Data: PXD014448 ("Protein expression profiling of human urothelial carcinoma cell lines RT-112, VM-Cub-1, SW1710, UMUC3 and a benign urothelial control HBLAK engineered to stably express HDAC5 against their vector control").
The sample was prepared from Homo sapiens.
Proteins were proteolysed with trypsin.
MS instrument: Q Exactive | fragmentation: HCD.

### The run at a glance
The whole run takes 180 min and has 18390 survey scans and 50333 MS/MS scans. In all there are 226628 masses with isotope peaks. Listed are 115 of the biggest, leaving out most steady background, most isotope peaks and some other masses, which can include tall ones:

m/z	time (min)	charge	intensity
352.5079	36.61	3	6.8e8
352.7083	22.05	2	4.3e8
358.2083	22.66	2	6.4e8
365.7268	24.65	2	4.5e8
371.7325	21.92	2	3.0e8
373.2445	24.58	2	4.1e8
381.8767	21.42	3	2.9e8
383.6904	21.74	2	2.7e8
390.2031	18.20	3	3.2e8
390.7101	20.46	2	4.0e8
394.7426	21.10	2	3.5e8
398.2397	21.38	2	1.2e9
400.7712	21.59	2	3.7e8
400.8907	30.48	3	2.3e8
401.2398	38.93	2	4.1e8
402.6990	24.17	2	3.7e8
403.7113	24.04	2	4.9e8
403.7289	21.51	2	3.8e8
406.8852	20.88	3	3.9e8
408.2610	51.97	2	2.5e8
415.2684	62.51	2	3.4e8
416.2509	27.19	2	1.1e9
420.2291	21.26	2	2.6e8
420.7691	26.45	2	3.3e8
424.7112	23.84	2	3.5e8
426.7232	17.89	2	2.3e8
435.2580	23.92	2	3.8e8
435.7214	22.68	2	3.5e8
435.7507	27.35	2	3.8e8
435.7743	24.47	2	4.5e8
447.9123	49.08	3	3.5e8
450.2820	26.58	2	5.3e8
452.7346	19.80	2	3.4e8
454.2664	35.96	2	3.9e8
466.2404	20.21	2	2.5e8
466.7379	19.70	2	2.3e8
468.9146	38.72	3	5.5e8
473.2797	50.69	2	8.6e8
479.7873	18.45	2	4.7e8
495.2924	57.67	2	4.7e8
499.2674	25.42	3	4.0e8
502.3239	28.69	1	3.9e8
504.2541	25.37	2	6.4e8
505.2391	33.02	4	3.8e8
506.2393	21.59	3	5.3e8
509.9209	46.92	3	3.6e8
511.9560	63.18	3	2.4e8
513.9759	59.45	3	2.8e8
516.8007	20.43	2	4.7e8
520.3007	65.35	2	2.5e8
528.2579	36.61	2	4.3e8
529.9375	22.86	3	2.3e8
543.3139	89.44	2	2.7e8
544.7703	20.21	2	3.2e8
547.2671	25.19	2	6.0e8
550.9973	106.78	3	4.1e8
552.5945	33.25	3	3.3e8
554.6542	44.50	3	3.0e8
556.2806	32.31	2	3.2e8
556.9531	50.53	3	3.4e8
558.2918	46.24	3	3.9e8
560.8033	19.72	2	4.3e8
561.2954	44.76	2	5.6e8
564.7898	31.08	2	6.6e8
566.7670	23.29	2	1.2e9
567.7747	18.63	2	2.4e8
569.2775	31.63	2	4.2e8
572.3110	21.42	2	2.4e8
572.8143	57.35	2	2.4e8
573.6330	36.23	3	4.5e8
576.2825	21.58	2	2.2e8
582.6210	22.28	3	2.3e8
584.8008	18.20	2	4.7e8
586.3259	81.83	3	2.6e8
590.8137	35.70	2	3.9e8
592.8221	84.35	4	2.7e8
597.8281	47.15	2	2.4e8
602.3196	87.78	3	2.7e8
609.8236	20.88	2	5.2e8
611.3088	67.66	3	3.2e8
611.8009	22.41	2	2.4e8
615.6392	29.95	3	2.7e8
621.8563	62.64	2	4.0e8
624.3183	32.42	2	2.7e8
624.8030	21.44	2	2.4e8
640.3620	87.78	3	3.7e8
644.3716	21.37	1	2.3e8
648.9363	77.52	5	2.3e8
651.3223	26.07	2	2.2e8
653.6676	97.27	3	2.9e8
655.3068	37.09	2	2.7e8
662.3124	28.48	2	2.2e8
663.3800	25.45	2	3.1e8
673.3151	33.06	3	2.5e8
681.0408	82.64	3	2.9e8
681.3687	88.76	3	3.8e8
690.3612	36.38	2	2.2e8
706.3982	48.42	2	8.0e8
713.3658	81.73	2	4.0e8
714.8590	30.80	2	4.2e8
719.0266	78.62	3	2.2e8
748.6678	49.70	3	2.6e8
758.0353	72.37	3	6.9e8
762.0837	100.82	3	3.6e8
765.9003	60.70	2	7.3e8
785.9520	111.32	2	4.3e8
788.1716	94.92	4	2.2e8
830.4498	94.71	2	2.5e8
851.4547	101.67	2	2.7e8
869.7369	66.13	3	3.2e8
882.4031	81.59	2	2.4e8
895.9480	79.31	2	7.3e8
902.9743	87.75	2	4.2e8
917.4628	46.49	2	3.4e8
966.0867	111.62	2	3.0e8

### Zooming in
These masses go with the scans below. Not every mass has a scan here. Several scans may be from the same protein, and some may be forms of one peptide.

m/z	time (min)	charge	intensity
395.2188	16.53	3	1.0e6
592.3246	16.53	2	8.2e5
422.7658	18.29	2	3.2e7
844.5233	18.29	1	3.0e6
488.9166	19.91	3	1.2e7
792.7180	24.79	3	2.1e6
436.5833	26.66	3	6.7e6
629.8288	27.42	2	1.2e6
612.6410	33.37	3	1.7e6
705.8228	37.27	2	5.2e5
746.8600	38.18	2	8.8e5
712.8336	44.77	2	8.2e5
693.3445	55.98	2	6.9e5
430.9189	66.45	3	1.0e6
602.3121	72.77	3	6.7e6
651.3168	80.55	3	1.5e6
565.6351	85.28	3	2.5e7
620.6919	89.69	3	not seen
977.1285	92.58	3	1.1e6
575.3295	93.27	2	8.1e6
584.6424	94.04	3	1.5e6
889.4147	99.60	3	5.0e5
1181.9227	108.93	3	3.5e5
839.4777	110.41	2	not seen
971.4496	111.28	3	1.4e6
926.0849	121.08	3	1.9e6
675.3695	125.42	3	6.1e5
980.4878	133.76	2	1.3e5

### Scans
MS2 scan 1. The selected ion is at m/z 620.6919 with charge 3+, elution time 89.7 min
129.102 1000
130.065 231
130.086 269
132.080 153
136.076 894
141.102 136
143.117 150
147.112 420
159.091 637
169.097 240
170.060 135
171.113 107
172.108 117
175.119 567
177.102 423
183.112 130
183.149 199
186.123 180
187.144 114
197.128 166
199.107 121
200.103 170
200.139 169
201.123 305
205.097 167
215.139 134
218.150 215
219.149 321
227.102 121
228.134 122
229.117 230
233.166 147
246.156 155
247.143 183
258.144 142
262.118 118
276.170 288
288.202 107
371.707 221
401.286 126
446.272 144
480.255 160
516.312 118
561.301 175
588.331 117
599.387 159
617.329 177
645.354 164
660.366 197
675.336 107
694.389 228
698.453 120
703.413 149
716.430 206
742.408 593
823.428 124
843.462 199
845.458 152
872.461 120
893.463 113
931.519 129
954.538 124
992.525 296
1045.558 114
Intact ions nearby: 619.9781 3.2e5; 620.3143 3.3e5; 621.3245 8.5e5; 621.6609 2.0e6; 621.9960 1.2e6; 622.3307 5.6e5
Peptide call: KGFLSGLLDNVKQELAK
Estimated probability: 99%
Interpreted peaks: 129.102 -> y1-18 | 130.086 -> y1-17 | 147.112 -> y1 | 169.097 -> b2-17 | 186.123 -> b2 | 200.139 -> y2-18 | 201.123 -> y2-17 | 218.150 -> y2 | 446.272 -> b4 | 588.331 -> y5 | 703.413 -> b7 | 716.430 -> y6 | 931.519 -> b9 | 1045.558 -> b10

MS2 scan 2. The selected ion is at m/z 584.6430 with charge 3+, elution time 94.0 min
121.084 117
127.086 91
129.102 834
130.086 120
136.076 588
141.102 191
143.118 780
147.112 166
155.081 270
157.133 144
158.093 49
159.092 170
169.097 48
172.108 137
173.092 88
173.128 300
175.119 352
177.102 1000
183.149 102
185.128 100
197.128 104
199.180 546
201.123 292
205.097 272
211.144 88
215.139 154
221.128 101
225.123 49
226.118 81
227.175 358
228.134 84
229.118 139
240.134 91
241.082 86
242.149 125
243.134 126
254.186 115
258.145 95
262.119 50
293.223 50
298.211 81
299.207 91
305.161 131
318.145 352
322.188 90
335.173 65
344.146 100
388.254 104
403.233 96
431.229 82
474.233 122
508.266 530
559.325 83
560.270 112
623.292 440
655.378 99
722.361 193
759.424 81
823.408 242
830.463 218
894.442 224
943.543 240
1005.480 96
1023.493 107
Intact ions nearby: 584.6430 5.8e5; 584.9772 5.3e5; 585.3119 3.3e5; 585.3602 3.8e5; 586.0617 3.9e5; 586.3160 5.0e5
Peptide call: (cam)-LKPGYLEATVDWFR
Estimated probability: 70%
Interpreted peaks: 136.076 -> immonium Y | 141.102 -> b2-18^2 | 143.118 -> a1 | 158.093 -> y1-17 | 159.092 -> immonium W | 175.119 -> y1 | 299.207 -> b2 | 305.161 -> y2-17 | 318.145 -> int PGY | 322.188 -> y2 | 431.229 -> int PGYL | 508.266 -> y3 | 560.270 -> int PGYLE | 623.292 -> y4 | 722.361 -> y5 | 823.408 -> y6 | 894.442 -> y7 | 1005.480 -> y8-18 | 1023.493 -> y8

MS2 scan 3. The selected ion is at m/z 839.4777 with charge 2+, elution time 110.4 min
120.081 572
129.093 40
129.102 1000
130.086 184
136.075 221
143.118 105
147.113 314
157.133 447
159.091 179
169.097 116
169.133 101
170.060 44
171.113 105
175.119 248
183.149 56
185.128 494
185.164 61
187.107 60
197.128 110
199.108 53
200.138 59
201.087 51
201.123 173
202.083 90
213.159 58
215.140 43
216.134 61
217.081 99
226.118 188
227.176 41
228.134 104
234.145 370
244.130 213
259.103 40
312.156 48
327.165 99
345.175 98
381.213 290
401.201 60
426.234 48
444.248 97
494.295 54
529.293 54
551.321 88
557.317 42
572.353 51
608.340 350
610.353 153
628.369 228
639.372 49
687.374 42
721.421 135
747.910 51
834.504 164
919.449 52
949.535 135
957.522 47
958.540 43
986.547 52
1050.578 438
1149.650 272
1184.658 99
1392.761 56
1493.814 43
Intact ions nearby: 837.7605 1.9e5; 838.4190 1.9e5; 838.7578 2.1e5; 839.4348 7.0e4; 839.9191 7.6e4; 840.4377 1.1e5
Peptide call: ALTDKVTDLLGGLFSK
Estimated probability: 99%
Interpreted peaks: 120.081 -> immonium F | 129.102 -> y1-18 | 130.086 -> y1-17 | 143.118 -> int LG-28 | 147.113 -> y1 | 157.133 -> a2 | 171.113 -> int LG | 185.128 -> b2 | 197.128 -> int LT-18 | 201.123 -> int VT | 215.140 -> int LT | 216.134 -> y2-18 | 217.081 -> int TD | 227.176 -> int LL | 228.134 -> int LGG | 234.145 -> y2 | 244.130 -> int DK | 327.165 -> int TDK-18 | 345.175 -> int TDK | 381.213 -> y3 | 401.201 -> b4 | 444.248 -> int TDKV | 494.295 -> y4 | 529.293 -> b5 | 551.321 -> y5 | 608.340 -> y6 | 610.353 -> b6-18 | 628.369 -> b6 | 639.372 -> y12^2 | 721.421 -> y7 | 834.504 -> y8 | 949.535 -> y9 | 957.522 -> b9 | 1050.578 -> y10 | 1149.650 -> y11 | 1184.658 -> b12 | 1392.761 -> y13 | 1493.814 -> y14

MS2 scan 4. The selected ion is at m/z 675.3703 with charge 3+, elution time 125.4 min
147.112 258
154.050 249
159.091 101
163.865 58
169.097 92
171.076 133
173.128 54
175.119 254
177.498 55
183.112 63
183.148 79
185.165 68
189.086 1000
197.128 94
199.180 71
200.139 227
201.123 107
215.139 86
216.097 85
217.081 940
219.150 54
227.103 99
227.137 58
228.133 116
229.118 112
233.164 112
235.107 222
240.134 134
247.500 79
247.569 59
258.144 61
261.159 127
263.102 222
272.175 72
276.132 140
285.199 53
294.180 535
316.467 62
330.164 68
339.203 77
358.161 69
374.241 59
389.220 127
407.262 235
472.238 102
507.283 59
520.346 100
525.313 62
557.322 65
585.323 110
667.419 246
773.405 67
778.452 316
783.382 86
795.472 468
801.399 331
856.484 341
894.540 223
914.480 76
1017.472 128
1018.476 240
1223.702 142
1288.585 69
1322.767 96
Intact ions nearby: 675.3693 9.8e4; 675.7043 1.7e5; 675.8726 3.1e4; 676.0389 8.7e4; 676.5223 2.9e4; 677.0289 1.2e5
Peptide call: SEIDEKVTDLVQFLLFK
Estimated probability: 99%
Interpreted peaks: 147.112 -> y1 | 173.128 -> int VT-28 | 183.112 -> int VT-18 | 189.086 -> a2 | 200.139 -> int VQ-28 | 201.123 -> int VT | 217.081 -> b2 | 228.133 -> int VQ | 229.118 -> int ID | 233.164 -> int FL-28 | 240.134 -> int EK-18 | 258.144 -> int EK | 261.159 -> int FL | 276.132 -> int QF | 294.180 -> y2 | 330.164 -> b3 | 358.161 -> int EID | 374.241 -> int FLL | 389.220 -> int QFL | 407.262 -> y3 | 472.238 -> int DEKV | 520.346 -> y4 | 667.419 -> y5 | 773.405 -> a7 | 778.452 -> y6-17 | 783.382 -> b7-18 | 795.472 -> y6 | 801.399 -> b7 | 894.540 -> y7 | 1017.472 -> b9 | 1223.702 -> y10 | 1322.767 -> y11

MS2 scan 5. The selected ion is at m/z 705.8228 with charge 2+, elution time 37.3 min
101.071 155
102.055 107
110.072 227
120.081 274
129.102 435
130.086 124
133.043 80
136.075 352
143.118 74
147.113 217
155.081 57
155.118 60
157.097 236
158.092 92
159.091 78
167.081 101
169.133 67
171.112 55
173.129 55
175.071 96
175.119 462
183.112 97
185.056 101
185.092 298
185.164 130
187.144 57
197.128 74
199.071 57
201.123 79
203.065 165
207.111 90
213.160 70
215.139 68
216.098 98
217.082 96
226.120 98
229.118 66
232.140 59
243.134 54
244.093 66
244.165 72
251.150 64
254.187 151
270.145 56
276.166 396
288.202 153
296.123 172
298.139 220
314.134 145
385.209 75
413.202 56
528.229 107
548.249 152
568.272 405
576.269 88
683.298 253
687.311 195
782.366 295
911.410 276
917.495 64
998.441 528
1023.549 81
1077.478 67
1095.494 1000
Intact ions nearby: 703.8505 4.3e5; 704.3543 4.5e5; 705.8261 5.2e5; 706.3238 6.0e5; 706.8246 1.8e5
Peptide call: DSIPSEVDYETR
Estimated probability: 99%
Interpreted peaks: 102.055 -> immonium E | 136.075 -> immonium Y | 157.097 -> int PS-28 | 158.092 -> y1-17 | 167.081 -> int PS-18 | 173.129 -> int SI-28 | 175.071 -> a2 | 175.119 -> y1 | 183.112 -> int SI-18 | 185.056 -> b2-18 | 185.092 -> int PS | 199.071 -> int SE-18 | 201.123 -> int SI | 203.065 -> b2 | 217.082 -> int SE | 229.118 -> int EV | 276.166 -> y2 | 296.123 -> int PSE-18 | 298.139 -> b3-18 | 314.134 -> int PSE | 385.209 -> a4 | 413.202 -> b4 | 528.229 -> int PSEVD | 548.249 -> y9^2 | 568.272 -> y4 | 683.298 -> y5 | 782.366 -> y6 | 911.410 -> y7 | 998.441 -> y8 | 1077.478 -> y9-18 | 1095.494 -> y9

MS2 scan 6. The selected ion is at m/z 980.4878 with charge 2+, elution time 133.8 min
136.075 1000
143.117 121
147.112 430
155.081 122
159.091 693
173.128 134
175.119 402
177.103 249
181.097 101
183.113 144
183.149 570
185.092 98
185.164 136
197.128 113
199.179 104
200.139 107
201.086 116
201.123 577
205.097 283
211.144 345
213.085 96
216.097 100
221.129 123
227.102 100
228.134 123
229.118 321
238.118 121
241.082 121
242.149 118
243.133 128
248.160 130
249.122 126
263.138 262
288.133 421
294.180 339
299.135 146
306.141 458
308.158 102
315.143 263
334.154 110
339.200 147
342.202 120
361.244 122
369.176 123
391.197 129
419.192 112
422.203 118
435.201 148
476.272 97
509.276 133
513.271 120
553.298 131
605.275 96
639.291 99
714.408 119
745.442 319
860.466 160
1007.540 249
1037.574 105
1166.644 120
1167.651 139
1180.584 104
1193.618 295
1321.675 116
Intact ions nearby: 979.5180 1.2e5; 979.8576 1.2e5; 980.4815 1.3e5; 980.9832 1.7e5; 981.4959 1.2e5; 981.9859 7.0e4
Peptide call: GFTFWQWFDGVLDLTK
Estimated probability: 99%
Interpreted peaks: 147.112 -> y1 | 159.091 -> immonium W | 177.103 -> a2 | 205.097 -> b2 | 248.160 -> y2 | 288.133 -> b3-18 | 306.141 -> b3 | 342.202 -> int LDL | 361.244 -> y3 | 419.192 -> int FDGV | 435.201 -> b4-18 | 476.272 -> y4 | 639.291 -> b5 | 745.442 -> y7 | 860.466 -> y8 | 1007.540 -> y9 | 1193.618 -> y10 | 1321.675 -> y11

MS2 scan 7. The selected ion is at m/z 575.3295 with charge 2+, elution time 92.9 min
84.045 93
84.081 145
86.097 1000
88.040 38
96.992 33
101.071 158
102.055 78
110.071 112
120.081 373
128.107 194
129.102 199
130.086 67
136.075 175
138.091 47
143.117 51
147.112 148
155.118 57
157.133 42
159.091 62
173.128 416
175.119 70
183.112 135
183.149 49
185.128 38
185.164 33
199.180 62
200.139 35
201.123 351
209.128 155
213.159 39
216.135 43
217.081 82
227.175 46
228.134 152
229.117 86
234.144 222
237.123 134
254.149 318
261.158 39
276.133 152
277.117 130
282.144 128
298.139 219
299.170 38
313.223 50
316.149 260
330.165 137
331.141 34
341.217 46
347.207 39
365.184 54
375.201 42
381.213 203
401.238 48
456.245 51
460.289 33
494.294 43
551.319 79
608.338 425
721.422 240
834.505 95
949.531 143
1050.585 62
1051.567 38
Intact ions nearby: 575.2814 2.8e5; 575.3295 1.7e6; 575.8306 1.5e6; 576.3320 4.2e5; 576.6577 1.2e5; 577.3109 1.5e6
Against scan 3, this peptide measures about 528.30 Da lighter. Shared peaks include scan 3's y3, y4, y5, y6, y7, y8, y9 and y10.
Peptide call: VTDLLGGLFSK
Estimated probability: 99%
Interpreted peaks: 84.081 -> immonium K-17 | 86.097 -> immonium L/I | 88.040 -> immonium D | 120.081 -> immonium F | 129.102 -> y1-18 | 130.086 -> y1-17 | 147.112 -> y1 | 173.128 -> a2 | 183.112 -> b2-18 | 199.180 -> int LL-28 | 201.123 -> b2 | 216.135 -> y2-18 | 217.081 -> int TD | 227.175 -> int LL | 228.134 -> int LGG | 229.117 -> int DL | 234.144 -> y2 | 261.158 -> int LF | 298.139 -> b3-18 | 316.149 -> b3 | 330.165 -> int TDL | 341.217 -> int LLGG | 375.201 -> int GGLF | 381.213 -> y3 | 494.294 -> y4 | 551.319 -> y5 | 608.338 -> y6 | 721.422 -> y7 | 834.505 -> y8 | 949.531 -> y9 | 1050.585 -> y10

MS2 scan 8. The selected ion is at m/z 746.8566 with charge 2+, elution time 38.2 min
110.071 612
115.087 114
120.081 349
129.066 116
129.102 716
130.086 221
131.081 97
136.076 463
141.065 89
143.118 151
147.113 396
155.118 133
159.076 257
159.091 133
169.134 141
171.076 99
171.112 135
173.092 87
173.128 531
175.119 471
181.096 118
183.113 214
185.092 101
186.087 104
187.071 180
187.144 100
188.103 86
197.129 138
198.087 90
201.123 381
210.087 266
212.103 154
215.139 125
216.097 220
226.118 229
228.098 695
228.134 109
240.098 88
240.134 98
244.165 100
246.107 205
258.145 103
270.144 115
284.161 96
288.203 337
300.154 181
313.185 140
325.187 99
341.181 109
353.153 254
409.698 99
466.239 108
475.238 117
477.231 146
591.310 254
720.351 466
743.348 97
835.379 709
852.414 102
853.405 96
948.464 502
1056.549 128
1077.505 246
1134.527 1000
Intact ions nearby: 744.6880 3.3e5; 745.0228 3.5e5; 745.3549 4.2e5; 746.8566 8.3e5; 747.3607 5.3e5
Peptide call: ASSLGEIDESSELR
Estimated probability: 99%
Interpreted peaks: 131.081 -> a2 | 141.065 -> b2-18 | 159.076 -> b2 | 175.119 -> y1 | 228.098 -> b3-18 | 240.134 -> int SLG-18 | 246.107 -> b3 | 258.145 -> int SLG | 288.203 -> y2 | 300.154 -> int LGE | 341.181 -> b4-18 | 591.310 -> y5 | 720.351 -> y6 | 835.379 -> y7 | 948.464 -> y8 | 1077.505 -> y9 | 1134.527 -> y10

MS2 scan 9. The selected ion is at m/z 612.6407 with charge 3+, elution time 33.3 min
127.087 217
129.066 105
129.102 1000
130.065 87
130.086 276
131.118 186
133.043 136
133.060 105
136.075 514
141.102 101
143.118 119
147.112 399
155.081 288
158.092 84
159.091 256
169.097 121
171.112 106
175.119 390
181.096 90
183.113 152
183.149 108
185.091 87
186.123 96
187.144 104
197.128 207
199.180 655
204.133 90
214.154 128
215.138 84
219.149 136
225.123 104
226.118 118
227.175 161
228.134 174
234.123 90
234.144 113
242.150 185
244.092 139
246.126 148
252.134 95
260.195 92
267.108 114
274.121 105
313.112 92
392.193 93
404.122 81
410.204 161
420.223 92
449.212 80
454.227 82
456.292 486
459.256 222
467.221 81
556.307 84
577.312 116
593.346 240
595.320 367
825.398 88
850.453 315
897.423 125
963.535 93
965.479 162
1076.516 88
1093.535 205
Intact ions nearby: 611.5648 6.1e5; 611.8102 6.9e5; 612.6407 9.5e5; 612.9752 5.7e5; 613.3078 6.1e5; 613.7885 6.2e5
Peptide call: LLDQC(cam)IQDQEHPAIR
Estimated probability: 99%
Interpreted peaks: 133.043 -> immonium C(cam) | 158.092 -> y1-17 | 175.119 -> y1 | 199.180 -> a2 | 227.175 -> b2 | 404.122 -> int DQC(cam) | 456.292 -> y4 | 593.346 -> y5 | 850.453 -> y7 | 965.479 -> y8 | 1076.516 -> y9-17 | 1093.535 -> y9

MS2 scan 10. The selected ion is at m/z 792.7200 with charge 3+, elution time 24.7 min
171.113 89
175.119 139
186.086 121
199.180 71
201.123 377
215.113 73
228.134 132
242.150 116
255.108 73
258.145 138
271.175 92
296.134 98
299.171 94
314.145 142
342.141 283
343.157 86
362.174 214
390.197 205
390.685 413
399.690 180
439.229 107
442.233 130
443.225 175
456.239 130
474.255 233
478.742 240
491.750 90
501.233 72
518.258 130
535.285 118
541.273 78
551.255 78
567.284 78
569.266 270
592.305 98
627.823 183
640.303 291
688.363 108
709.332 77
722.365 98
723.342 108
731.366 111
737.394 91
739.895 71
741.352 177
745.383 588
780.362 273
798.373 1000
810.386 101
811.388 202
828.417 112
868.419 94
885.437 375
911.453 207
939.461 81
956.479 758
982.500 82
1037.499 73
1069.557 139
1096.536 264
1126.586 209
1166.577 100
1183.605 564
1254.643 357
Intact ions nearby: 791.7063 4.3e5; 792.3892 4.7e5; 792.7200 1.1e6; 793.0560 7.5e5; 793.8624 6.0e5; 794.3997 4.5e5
Peptide call: no confident match

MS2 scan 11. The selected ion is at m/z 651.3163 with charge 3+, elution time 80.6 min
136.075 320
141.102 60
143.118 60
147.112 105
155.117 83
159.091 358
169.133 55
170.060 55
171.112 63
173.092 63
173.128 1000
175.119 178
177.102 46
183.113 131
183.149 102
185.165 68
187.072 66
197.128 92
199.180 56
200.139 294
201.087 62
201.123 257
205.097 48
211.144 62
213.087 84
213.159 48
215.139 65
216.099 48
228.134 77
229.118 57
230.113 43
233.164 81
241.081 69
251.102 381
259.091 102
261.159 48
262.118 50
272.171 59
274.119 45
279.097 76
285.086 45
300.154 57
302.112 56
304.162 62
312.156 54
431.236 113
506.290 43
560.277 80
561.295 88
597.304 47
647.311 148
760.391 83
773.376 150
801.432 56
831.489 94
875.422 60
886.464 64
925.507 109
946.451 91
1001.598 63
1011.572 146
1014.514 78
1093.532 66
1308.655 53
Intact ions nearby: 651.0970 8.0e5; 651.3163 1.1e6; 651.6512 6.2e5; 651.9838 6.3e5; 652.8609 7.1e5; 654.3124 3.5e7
Peptide call: DYGEIFNVQLPDKEER
Estimated probability: 90%
Interpreted peaks: 136.075 -> immonium Y | 175.119 -> y1 | 251.102 -> a2 | 279.097 -> b2 | 300.154 -> int GEI | 304.162 -> y2 | 561.295 -> y4 | 773.376 -> y6 | 886.464 -> y7 | 1014.514 -> y8

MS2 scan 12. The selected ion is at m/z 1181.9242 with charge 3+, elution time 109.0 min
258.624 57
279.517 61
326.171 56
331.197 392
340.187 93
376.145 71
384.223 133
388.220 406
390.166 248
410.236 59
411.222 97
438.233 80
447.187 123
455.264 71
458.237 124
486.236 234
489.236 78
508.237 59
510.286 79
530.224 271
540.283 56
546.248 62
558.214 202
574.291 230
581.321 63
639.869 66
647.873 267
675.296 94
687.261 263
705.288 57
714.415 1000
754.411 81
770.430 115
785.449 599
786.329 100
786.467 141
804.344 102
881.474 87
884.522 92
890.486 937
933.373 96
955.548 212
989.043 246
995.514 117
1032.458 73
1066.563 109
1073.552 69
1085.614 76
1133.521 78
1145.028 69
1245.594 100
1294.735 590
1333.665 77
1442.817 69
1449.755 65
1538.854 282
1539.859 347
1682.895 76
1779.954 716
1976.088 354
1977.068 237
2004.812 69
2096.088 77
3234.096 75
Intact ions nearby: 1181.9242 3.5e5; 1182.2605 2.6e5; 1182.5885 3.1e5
Peptide call: EEGPYEVEVTYDGVPVPGSPFPLEAVAPTK(cm)PSK
Estimated probability: 35%
Interpreted peaks: 331.197 -> y3 | 558.214 -> b5-18 | 687.261 -> b6-18 | 705.288 -> b6 | 770.430 -> y14^2 | 786.329 -> b7-18 | 804.344 -> b7 | 933.373 -> b8 | 989.043 -> y19^2 | 1032.458 -> b9 | 1133.521 -> b10 | 1442.817 -> y13 | 1539.859 -> y14 | 1977.068 -> y19

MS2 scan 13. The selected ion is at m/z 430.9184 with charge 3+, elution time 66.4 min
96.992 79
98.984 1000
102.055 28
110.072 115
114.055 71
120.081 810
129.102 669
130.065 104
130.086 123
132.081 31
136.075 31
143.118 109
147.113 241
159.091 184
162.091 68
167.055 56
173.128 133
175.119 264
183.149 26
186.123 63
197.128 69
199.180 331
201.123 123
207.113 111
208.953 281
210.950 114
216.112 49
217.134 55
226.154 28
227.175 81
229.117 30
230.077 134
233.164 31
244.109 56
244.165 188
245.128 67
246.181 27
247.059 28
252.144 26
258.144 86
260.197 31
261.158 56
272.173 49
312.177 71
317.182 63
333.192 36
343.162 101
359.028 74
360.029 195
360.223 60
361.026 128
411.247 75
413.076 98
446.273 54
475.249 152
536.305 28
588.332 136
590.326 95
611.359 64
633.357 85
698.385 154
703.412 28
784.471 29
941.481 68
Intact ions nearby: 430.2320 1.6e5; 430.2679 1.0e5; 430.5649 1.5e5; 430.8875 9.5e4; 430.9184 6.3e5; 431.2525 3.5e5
Relative to scan 1, this peptide measures about 569.32 Da lighter. The peaks in common include scan 1's b2, b4, b7 and y1.
Peptide call: KGFLSGLLDNVK
Estimated probability: 99%
Interpreted peaks: 120.081 -> immonium F | 129.102 -> y1-18 | 130.086 -> y1-17 | 147.113 -> y1 | 186.123 -> b2 | 246.181 -> y2 | 258.144 -> int LSG | 333.192 -> b3 | 343.162 -> int LDN | 360.223 -> y3 | 446.273 -> b4 | 475.249 -> y4 | 588.332 -> y5 | 590.326 -> b6 | 703.412 -> b7

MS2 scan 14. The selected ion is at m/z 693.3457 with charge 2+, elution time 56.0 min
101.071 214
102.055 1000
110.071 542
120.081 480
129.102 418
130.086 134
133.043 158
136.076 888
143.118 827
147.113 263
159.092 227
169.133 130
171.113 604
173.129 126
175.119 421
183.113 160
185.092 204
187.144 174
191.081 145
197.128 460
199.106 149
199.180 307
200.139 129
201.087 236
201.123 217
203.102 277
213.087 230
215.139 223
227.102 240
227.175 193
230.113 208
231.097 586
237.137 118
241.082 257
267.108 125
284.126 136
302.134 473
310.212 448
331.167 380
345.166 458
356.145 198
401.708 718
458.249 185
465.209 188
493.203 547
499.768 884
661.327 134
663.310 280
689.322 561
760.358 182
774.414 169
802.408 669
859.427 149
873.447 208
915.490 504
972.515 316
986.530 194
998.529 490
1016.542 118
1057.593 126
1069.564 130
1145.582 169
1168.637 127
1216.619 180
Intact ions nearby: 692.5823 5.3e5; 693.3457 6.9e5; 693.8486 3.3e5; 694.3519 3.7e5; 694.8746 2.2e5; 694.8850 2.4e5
Peptide call: no peptide assigned

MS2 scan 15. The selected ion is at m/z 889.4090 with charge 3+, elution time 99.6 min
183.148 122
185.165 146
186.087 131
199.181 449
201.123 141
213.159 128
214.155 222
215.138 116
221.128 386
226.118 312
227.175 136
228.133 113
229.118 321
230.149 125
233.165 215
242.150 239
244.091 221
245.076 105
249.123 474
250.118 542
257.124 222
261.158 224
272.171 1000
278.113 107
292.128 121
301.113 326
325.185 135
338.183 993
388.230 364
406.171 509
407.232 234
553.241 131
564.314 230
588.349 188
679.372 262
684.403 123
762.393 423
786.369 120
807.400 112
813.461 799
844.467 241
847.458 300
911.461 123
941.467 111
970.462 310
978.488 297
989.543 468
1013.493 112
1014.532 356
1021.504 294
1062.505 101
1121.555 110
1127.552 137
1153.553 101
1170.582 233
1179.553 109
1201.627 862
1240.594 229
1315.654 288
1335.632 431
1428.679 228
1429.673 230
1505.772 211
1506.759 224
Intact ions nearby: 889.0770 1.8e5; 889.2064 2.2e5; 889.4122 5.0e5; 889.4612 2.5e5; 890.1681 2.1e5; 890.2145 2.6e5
Peptide call: none found

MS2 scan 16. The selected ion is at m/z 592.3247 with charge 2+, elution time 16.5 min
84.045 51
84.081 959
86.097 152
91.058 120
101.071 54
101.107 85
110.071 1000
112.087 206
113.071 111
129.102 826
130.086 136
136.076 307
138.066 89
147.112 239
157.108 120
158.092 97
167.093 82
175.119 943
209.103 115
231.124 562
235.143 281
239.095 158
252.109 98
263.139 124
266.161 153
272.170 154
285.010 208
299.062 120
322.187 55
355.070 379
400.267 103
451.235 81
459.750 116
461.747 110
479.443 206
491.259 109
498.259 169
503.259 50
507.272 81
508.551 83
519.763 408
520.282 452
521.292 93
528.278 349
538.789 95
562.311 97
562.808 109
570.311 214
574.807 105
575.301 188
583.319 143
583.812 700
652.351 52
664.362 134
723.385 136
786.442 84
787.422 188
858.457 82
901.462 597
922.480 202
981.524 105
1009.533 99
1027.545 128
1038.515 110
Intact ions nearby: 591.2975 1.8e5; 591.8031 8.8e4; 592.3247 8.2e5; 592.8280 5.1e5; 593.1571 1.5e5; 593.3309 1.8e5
Peptide call: KHNQRPTFR
Estimated probability: 99%
Interpreted peaks: 84.045 -> immonium Q-17 | 84.081 -> immonium K-17 | 101.071 -> immonium Q | 101.107 -> a1 | 110.071 -> immonium H | 112.087 -> immonium R-17 | 157.108 -> y1-18 | 158.092 -> y1-17 | 175.119 -> y1 | 252.109 -> int HN | 266.161 -> b2 | 322.187 -> y2 | 451.235 -> y7-17^2 | 459.750 -> y7^2 | 503.259 -> y4-17 | 519.763 -> y8-17^2 | 520.282 -> y4 | 528.278 -> y8^2 | 583.319 -> precursor-18^2 | 583.812 -> precursor-17^2 | 664.362 -> b5 | 786.442 -> y6-18 | 787.422 -> y6-17 | 901.462 -> y7-17 | 1009.533 -> b8 | 1038.515 -> y8-17
Likely interfering peptide: YVAQAHDKPR (2+, m/z 592.81): 263.139 -> b2 | 272.170 -> y2 | 400.267 -> y3 | 652.351 -> y5 | 723.385 -> y6 | 922.480 -> y8

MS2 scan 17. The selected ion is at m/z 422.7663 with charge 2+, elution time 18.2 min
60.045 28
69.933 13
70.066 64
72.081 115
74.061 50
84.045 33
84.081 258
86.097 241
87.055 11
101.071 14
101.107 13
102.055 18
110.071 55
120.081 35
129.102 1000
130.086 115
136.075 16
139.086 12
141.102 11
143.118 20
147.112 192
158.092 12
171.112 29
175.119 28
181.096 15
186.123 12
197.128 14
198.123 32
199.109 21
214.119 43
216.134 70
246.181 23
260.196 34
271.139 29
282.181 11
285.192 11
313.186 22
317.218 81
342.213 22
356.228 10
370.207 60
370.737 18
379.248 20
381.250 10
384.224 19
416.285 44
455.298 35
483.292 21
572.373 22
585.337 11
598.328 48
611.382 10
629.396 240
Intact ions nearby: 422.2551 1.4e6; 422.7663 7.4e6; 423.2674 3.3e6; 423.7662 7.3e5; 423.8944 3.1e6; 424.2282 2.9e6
Peptide call: SKGGVVGIK
Estimated probability: 99%
Interpreted peaks: 60.045 -> a1 | 72.081 -> immonium V | 84.081 -> immonium K-17 | 86.097 -> immonium L/I | 101.107 -> immonium K | 129.102 -> y1-18 | 130.086 -> y1-17 | 147.112 -> y1 | 198.123 -> b2-18 | 199.109 -> b2-17 | 214.119 -> int GGV | 216.134 -> b2 | 260.196 -> y2 | 313.186 -> int GGVV | 317.218 -> y3 | 342.213 -> int KGGV | 370.737 -> y8-17^2 | 379.248 -> y8^2 | 416.285 -> y4 | 572.373 -> y6 | 585.337 -> b7 | 629.396 -> y7

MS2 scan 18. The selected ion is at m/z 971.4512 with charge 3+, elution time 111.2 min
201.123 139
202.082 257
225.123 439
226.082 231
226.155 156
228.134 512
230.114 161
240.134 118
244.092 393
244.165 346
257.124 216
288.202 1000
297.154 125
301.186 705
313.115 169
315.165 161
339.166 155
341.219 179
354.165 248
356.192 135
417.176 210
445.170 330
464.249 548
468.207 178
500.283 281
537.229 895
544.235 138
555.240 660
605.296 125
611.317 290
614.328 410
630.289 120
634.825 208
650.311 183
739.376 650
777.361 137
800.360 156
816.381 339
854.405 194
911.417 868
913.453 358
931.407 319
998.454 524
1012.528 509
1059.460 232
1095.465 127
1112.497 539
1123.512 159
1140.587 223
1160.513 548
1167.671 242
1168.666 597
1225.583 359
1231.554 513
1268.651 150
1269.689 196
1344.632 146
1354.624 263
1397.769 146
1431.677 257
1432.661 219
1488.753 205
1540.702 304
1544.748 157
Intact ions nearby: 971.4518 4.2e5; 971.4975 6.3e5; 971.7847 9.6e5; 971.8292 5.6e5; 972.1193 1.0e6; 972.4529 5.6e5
Peptide call: (pyro)-QLENSLNEFGEKWELNSGDGAFYGPK
Estimated probability: 99%
Interpreted peaks: 201.123 -> int SL | 202.082 -> int NS | 225.123 -> b2 | 226.082 -> int EN-18 | 226.155 -> y2-18 | 228.134 -> int LN | 244.092 -> int EN | 244.165 -> y2 | 297.154 -> int NSL-18 | 301.186 -> y3 | 315.165 -> int NSL | 354.165 -> b3 | 464.249 -> y4 | 468.207 -> b4 | 537.229 -> b5-18 | 555.240 -> b5 | 611.317 -> y5 | 650.311 -> b6-18 | 739.376 -> y7 | 854.405 -> y8 | 911.417 -> b8 | 998.454 -> y10 | 1095.465 -> y11-17 | 1112.497 -> y11 | 1225.583 -> y12 | 1354.624 -> y13 | 1540.702 -> y14

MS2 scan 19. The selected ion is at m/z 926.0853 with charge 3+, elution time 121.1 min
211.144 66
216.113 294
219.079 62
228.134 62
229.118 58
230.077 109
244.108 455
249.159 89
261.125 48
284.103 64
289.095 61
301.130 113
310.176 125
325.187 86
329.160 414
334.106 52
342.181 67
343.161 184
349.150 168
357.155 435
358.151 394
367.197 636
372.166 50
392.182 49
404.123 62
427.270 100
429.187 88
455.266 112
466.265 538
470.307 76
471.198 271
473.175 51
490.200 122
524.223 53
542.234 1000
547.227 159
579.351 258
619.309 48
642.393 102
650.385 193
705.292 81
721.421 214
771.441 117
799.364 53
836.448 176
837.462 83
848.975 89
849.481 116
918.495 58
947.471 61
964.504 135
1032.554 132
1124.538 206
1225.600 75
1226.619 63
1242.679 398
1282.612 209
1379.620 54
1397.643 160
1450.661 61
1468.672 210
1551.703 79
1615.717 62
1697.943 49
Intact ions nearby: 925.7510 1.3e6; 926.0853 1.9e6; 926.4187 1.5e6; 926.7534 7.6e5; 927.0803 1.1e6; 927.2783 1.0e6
Peptide call: (carb)-AGWNAYIDNLM(ox)ADGTC(cam)QDAAIVGYK
Estimated probability: 70%
Interpreted peaks: 310.176 -> y2 | 334.106 -> int M(ox)AD | 343.161 -> int IDN | 349.150 -> int NAY | 358.151 -> b3 | 367.197 -> y3 | 372.166 -> int WNA | 392.182 -> int YID | 404.123 -> int C(cam)QD | 429.187 -> int GWNA | 466.265 -> y4 | 490.200 -> int DNLM(ox) | 579.351 -> y5 | 650.385 -> y6 | 721.421 -> y7 | 799.364 -> y15-18^2 | 836.448 -> y8 | 947.471 -> y9-17 | 964.504 -> y9 | 1124.538 -> y10 | 1225.600 -> y11 | 1282.612 -> y12 | 1379.620 -> b12 | 1397.643 -> y13 | 1450.661 -> y14-18 | 1468.672 -> y14 | 1551.703 -> y15-64 | 1615.717 -> y15

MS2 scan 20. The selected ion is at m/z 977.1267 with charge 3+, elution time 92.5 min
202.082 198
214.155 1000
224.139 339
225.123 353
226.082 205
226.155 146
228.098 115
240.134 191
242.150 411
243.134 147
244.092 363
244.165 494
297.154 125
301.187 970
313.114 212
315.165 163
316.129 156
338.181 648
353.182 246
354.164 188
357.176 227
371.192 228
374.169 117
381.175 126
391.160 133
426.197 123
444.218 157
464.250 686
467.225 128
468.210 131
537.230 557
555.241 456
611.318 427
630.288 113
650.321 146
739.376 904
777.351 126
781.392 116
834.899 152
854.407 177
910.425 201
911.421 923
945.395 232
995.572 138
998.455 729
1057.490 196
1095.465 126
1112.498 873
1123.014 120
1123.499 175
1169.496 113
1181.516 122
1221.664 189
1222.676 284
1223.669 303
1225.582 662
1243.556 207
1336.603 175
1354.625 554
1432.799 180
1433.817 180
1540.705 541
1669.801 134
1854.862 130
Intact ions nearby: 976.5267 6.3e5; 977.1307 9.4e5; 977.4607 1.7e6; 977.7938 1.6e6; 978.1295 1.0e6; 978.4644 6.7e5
Against scan 18, this peptide measures about 17.03 Da heavier. The peaks in common include scan 18's y5, y7, y8, y10, y11, y12, y13 and y14. Shifted by that mass: scan 18's b2 to 242.150, b3 to 371.192.
Peptide call: QLENSLNEFGEKWELNSGDGAFYGPK
Estimated probability: 99%
Interpreted peaks: 202.082 -> int NS | 214.155 -> a2 | 224.139 -> b2-18 | 225.123 -> b2-17 | 226.082 -> int EN-18 | 226.155 -> y2-18 | 242.150 -> b2 | 243.134 -> int LE | 244.092 -> int EN | 244.165 -> y2 | 297.154 -> int NSL-18 | 301.187 -> y3 | 315.165 -> int NSL | 316.129 -> int WE | 353.182 -> b3-18 | 354.164 -> b3-17 | 357.176 -> int LEN | 371.192 -> b3 | 391.160 -> int NEF | 464.250 -> y4 | 467.225 -> b4-18 | 468.210 -> b4-17 | 555.241 -> b5-17 | 611.318 -> y5 | 739.376 -> y7 | 834.899 -> y15^2 | 854.407 -> y8 | 910.425 -> b8-18 | 911.421 -> y9 | 998.455 -> y10 | 1057.490 -> b9-18 | 1095.465 -> y11-17 | 1112.498 -> y11 | 1123.014 -> y20^2 | 1225.582 -> y12 | 1243.556 -> b11-18 | 1336.603 -> y13-18 | 1354.625 -> y13 | 1540.705 -> y14 | 1854.862 -> y17

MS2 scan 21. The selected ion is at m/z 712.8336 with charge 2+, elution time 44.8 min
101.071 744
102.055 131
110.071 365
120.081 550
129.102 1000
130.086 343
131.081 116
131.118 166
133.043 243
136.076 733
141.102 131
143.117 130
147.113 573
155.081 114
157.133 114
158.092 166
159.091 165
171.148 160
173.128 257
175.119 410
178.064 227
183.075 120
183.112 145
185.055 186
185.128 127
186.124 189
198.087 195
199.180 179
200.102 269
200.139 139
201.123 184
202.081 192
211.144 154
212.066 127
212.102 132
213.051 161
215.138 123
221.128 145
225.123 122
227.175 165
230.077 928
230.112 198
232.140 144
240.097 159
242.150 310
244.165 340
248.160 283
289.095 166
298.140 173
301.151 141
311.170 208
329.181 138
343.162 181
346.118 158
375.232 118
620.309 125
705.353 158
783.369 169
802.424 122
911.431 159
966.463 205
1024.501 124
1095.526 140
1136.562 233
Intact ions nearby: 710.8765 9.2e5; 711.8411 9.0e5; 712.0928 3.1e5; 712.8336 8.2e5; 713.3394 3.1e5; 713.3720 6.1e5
Peptide call: C(cam)QGLNFSGADLSR
Estimated probability: 99%
Interpreted peaks: 101.071 -> immonium Q | 120.081 -> immonium F | 133.043 -> a1 | 158.092 -> y1-17 | 175.119 -> y1 | 289.095 -> b2 | 301.151 -> y6-17^2 | 346.118 -> b3 | 375.232 -> y3 | 705.353 -> y7 | 966.463 -> y9 | 1136.562 -> y11

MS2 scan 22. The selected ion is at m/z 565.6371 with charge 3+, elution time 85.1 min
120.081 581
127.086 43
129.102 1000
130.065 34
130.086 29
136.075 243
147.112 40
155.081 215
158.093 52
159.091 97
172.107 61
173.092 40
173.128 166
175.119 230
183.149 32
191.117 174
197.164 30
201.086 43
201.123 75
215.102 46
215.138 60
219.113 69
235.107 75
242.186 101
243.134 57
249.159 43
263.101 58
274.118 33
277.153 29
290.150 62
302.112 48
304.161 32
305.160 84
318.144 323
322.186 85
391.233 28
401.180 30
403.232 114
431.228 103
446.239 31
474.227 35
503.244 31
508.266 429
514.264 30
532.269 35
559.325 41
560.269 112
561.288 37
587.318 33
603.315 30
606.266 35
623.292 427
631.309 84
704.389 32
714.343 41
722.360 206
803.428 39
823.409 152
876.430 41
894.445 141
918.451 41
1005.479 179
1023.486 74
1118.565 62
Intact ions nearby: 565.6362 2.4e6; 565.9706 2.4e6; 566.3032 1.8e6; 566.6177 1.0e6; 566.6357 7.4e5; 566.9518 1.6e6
Peptide call: LKPGYLEATVDWFR
Estimated probability: 99%
Interpreted peaks: 120.081 -> immonium F | 127.086 -> int PG-28 | 136.075 -> immonium Y | 155.081 -> int PG | 158.093 -> y1-17 | 159.091 -> immonium W | 173.092 -> int AT | 173.128 -> int TV-28 | 175.119 -> y1 | 201.086 -> int EA | 201.123 -> int TV | 215.102 -> int VD | 215.138 -> int LE-28 | 242.186 -> b2 | 243.134 -> int LE | 249.159 -> int YL-28 | 274.118 -> int DW-28 | 277.153 -> int YL | 302.112 -> int DW | 305.160 -> y2-17 | 318.144 -> int PGY | 322.186 -> y2 | 401.180 -> int VDW | 431.228 -> int PGYL | 446.239 -> int KPGY | 503.244 -> y8-18^2 | 508.266 -> y3 | 559.325 -> b5 | 560.269 -> int PGYLE | 606.266 -> y4-17 | 623.292 -> y4 | 631.309 -> int PGYLEA | 722.360 -> y5 | 823.409 -> y6 | 876.430 -> y7-18 | 894.445 -> y7 | 1005.479 -> y8-18 | 1023.486 -> y8 | 1118.565 -> y9-18

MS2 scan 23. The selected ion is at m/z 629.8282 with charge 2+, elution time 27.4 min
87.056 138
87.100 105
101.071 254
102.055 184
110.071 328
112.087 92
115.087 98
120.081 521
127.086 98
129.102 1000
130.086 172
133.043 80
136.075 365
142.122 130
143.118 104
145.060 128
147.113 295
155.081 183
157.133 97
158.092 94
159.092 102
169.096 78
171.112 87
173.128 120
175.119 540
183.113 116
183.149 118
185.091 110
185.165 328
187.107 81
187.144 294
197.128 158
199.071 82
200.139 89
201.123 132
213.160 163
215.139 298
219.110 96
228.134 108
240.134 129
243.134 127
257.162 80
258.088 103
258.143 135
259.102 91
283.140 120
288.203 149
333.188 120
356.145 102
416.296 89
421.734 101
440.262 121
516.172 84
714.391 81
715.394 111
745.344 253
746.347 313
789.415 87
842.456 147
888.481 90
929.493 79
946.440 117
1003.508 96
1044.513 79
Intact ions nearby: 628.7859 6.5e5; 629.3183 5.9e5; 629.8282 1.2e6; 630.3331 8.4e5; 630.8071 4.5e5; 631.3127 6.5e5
Peptide call: ITDSPEEIVQK
Estimated probability: 90%
Interpreted peaks: 101.071 -> immonium Q | 102.055 -> immonium E | 129.102 -> y1-18 | 130.086 -> y1-17 | 147.113 -> y1 | 187.144 -> a2 | 197.128 -> b2-18 | 215.139 -> b2 | 257.162 -> y2-18 | 258.143 -> y2-17 | 421.734 -> y7^2 | 842.456 -> y7 | 929.493 -> y8 | 1044.513 -> y9

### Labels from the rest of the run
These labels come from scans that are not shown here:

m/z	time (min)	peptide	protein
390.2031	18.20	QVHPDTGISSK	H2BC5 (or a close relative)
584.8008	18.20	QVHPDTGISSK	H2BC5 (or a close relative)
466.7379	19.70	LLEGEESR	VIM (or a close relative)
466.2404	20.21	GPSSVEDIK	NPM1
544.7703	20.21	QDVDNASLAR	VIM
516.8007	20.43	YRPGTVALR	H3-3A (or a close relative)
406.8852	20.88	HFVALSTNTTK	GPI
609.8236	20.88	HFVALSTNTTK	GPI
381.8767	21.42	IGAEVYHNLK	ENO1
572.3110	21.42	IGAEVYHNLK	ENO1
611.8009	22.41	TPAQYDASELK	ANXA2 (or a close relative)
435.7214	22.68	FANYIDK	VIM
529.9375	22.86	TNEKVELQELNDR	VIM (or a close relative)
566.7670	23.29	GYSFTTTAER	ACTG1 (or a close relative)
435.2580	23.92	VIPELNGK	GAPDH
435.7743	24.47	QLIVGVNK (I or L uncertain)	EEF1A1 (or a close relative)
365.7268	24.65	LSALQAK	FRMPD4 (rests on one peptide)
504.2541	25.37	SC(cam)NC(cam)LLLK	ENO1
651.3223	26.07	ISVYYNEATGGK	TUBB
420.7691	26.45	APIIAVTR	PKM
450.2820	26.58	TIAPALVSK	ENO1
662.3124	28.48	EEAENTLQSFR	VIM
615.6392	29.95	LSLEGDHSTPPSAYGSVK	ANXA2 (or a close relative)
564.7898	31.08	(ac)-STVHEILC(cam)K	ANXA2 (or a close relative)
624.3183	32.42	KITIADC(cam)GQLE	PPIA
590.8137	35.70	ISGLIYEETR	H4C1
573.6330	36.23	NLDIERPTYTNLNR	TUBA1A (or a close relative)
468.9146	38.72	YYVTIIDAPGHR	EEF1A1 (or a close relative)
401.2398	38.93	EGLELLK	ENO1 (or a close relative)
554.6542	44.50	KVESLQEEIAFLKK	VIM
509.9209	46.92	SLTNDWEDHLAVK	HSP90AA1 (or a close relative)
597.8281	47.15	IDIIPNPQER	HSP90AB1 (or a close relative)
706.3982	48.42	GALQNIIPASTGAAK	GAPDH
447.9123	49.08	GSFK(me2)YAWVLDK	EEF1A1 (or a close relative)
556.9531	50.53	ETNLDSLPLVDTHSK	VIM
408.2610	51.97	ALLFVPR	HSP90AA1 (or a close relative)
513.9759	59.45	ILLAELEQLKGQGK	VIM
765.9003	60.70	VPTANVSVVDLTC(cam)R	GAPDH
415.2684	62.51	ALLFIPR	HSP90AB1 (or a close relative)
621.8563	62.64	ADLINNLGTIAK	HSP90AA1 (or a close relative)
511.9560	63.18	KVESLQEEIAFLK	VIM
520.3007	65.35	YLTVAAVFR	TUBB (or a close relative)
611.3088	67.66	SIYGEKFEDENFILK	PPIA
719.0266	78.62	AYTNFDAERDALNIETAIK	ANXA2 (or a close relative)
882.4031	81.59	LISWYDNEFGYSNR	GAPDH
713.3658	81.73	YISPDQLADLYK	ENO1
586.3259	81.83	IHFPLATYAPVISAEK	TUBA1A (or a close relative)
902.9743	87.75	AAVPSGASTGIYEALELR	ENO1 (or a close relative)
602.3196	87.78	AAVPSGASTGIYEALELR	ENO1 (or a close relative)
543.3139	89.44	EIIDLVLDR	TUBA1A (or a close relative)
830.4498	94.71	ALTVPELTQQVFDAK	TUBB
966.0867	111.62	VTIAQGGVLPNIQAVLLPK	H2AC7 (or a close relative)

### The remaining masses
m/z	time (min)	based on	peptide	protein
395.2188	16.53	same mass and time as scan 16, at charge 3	KHNQRPTFR	FLNA
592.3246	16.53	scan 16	KHNQRPTFR	FLNA
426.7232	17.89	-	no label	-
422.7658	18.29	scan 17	SKGGVVGIK	ALDOA
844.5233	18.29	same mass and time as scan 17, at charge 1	SKGGVVGIK	ALDOA
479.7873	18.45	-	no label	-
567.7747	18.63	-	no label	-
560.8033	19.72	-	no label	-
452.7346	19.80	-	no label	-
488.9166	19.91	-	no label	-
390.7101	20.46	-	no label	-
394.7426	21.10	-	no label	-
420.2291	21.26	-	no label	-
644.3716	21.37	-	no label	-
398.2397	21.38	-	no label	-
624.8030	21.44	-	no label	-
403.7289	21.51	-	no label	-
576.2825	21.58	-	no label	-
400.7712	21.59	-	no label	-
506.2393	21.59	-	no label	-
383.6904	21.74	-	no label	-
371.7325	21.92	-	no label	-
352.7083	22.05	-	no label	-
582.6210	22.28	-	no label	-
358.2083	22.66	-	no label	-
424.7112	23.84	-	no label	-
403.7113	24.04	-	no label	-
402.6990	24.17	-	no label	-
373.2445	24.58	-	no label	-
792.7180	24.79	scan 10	no label	-
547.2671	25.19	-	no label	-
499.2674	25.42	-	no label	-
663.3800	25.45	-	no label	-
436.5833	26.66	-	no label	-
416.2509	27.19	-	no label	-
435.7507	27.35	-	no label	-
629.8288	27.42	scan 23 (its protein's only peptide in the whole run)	ITDSPEEIVQK	WARS2 (rests on one peptide)
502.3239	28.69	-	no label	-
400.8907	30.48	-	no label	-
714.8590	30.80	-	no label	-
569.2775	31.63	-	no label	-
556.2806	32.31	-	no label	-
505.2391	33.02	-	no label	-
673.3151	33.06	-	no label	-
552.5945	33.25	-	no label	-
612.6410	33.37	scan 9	LLDQC(cam)IQDQEHPAIR	RANBP6
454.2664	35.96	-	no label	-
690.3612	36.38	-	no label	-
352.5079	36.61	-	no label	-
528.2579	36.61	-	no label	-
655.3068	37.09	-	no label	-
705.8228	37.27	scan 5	DSIPSEVDYETR	USP24
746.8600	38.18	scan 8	ASSLGEIDESSELR	PKN2
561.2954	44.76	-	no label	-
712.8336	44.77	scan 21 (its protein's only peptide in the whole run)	C(cam)QGLNFSGADLSR	KCTD9 (rests on one peptide)
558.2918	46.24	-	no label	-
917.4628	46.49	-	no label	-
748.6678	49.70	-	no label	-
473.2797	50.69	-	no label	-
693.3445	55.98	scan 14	no label	-
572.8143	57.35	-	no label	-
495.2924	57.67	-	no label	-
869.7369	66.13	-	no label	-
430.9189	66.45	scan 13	KGFLSGLLDNVK	TIMM44
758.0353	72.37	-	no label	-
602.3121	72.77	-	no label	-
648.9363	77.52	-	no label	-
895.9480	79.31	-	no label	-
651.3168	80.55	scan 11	DYGEIFNVQLPDKEER	ATAD2
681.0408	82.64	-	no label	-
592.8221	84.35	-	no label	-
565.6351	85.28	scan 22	LKPGYLEATVDWFR	PPA1
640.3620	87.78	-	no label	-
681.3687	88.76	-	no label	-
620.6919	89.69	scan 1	KGFLSGLLDNVKQELAK	TIMM44
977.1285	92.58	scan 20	QLENSLNEFGEKWELNSGDGAFYGPK	TARS1
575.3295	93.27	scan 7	VTDLLGGLFSK	TIMM44
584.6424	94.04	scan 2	(cam)-LKPGYLEATVDWFR (uncertain)	PPA1, if the peptide is right
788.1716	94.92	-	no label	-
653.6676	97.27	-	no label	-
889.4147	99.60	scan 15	no label	-
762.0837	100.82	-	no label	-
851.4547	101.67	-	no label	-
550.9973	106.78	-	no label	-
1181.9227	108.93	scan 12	EEGPYEVEVTYDGVPVPGSPFPLEAVAPTK(cm)PSK (only a guess)	FLNA, if the peptide is right
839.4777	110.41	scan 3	ALTDKVTDLLGGLFSK	TIMM44
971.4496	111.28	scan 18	(pyro)-QLENSLNEFGEKWELNSGDGAFYGPK	TARS1
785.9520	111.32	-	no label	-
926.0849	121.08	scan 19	(carb)-AGWNAYIDNLM(ox)ADGTC(cam)QDAAIVGYK (uncertain)	PFN1, if the peptide is right
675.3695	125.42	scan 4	SEIDEKVTDLVQFLLFK	MAGEA10
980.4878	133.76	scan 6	GFTFWQWFDGVLDLTK	STAT6

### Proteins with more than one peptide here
- Scans 1, 3, 7 and 13: 4 peptides of Mitochondrial import inner membrane translocase subunit TIM44 (TIMM44, O43615). These scans cover residues 57-73 and 278-293 of its 452 residues.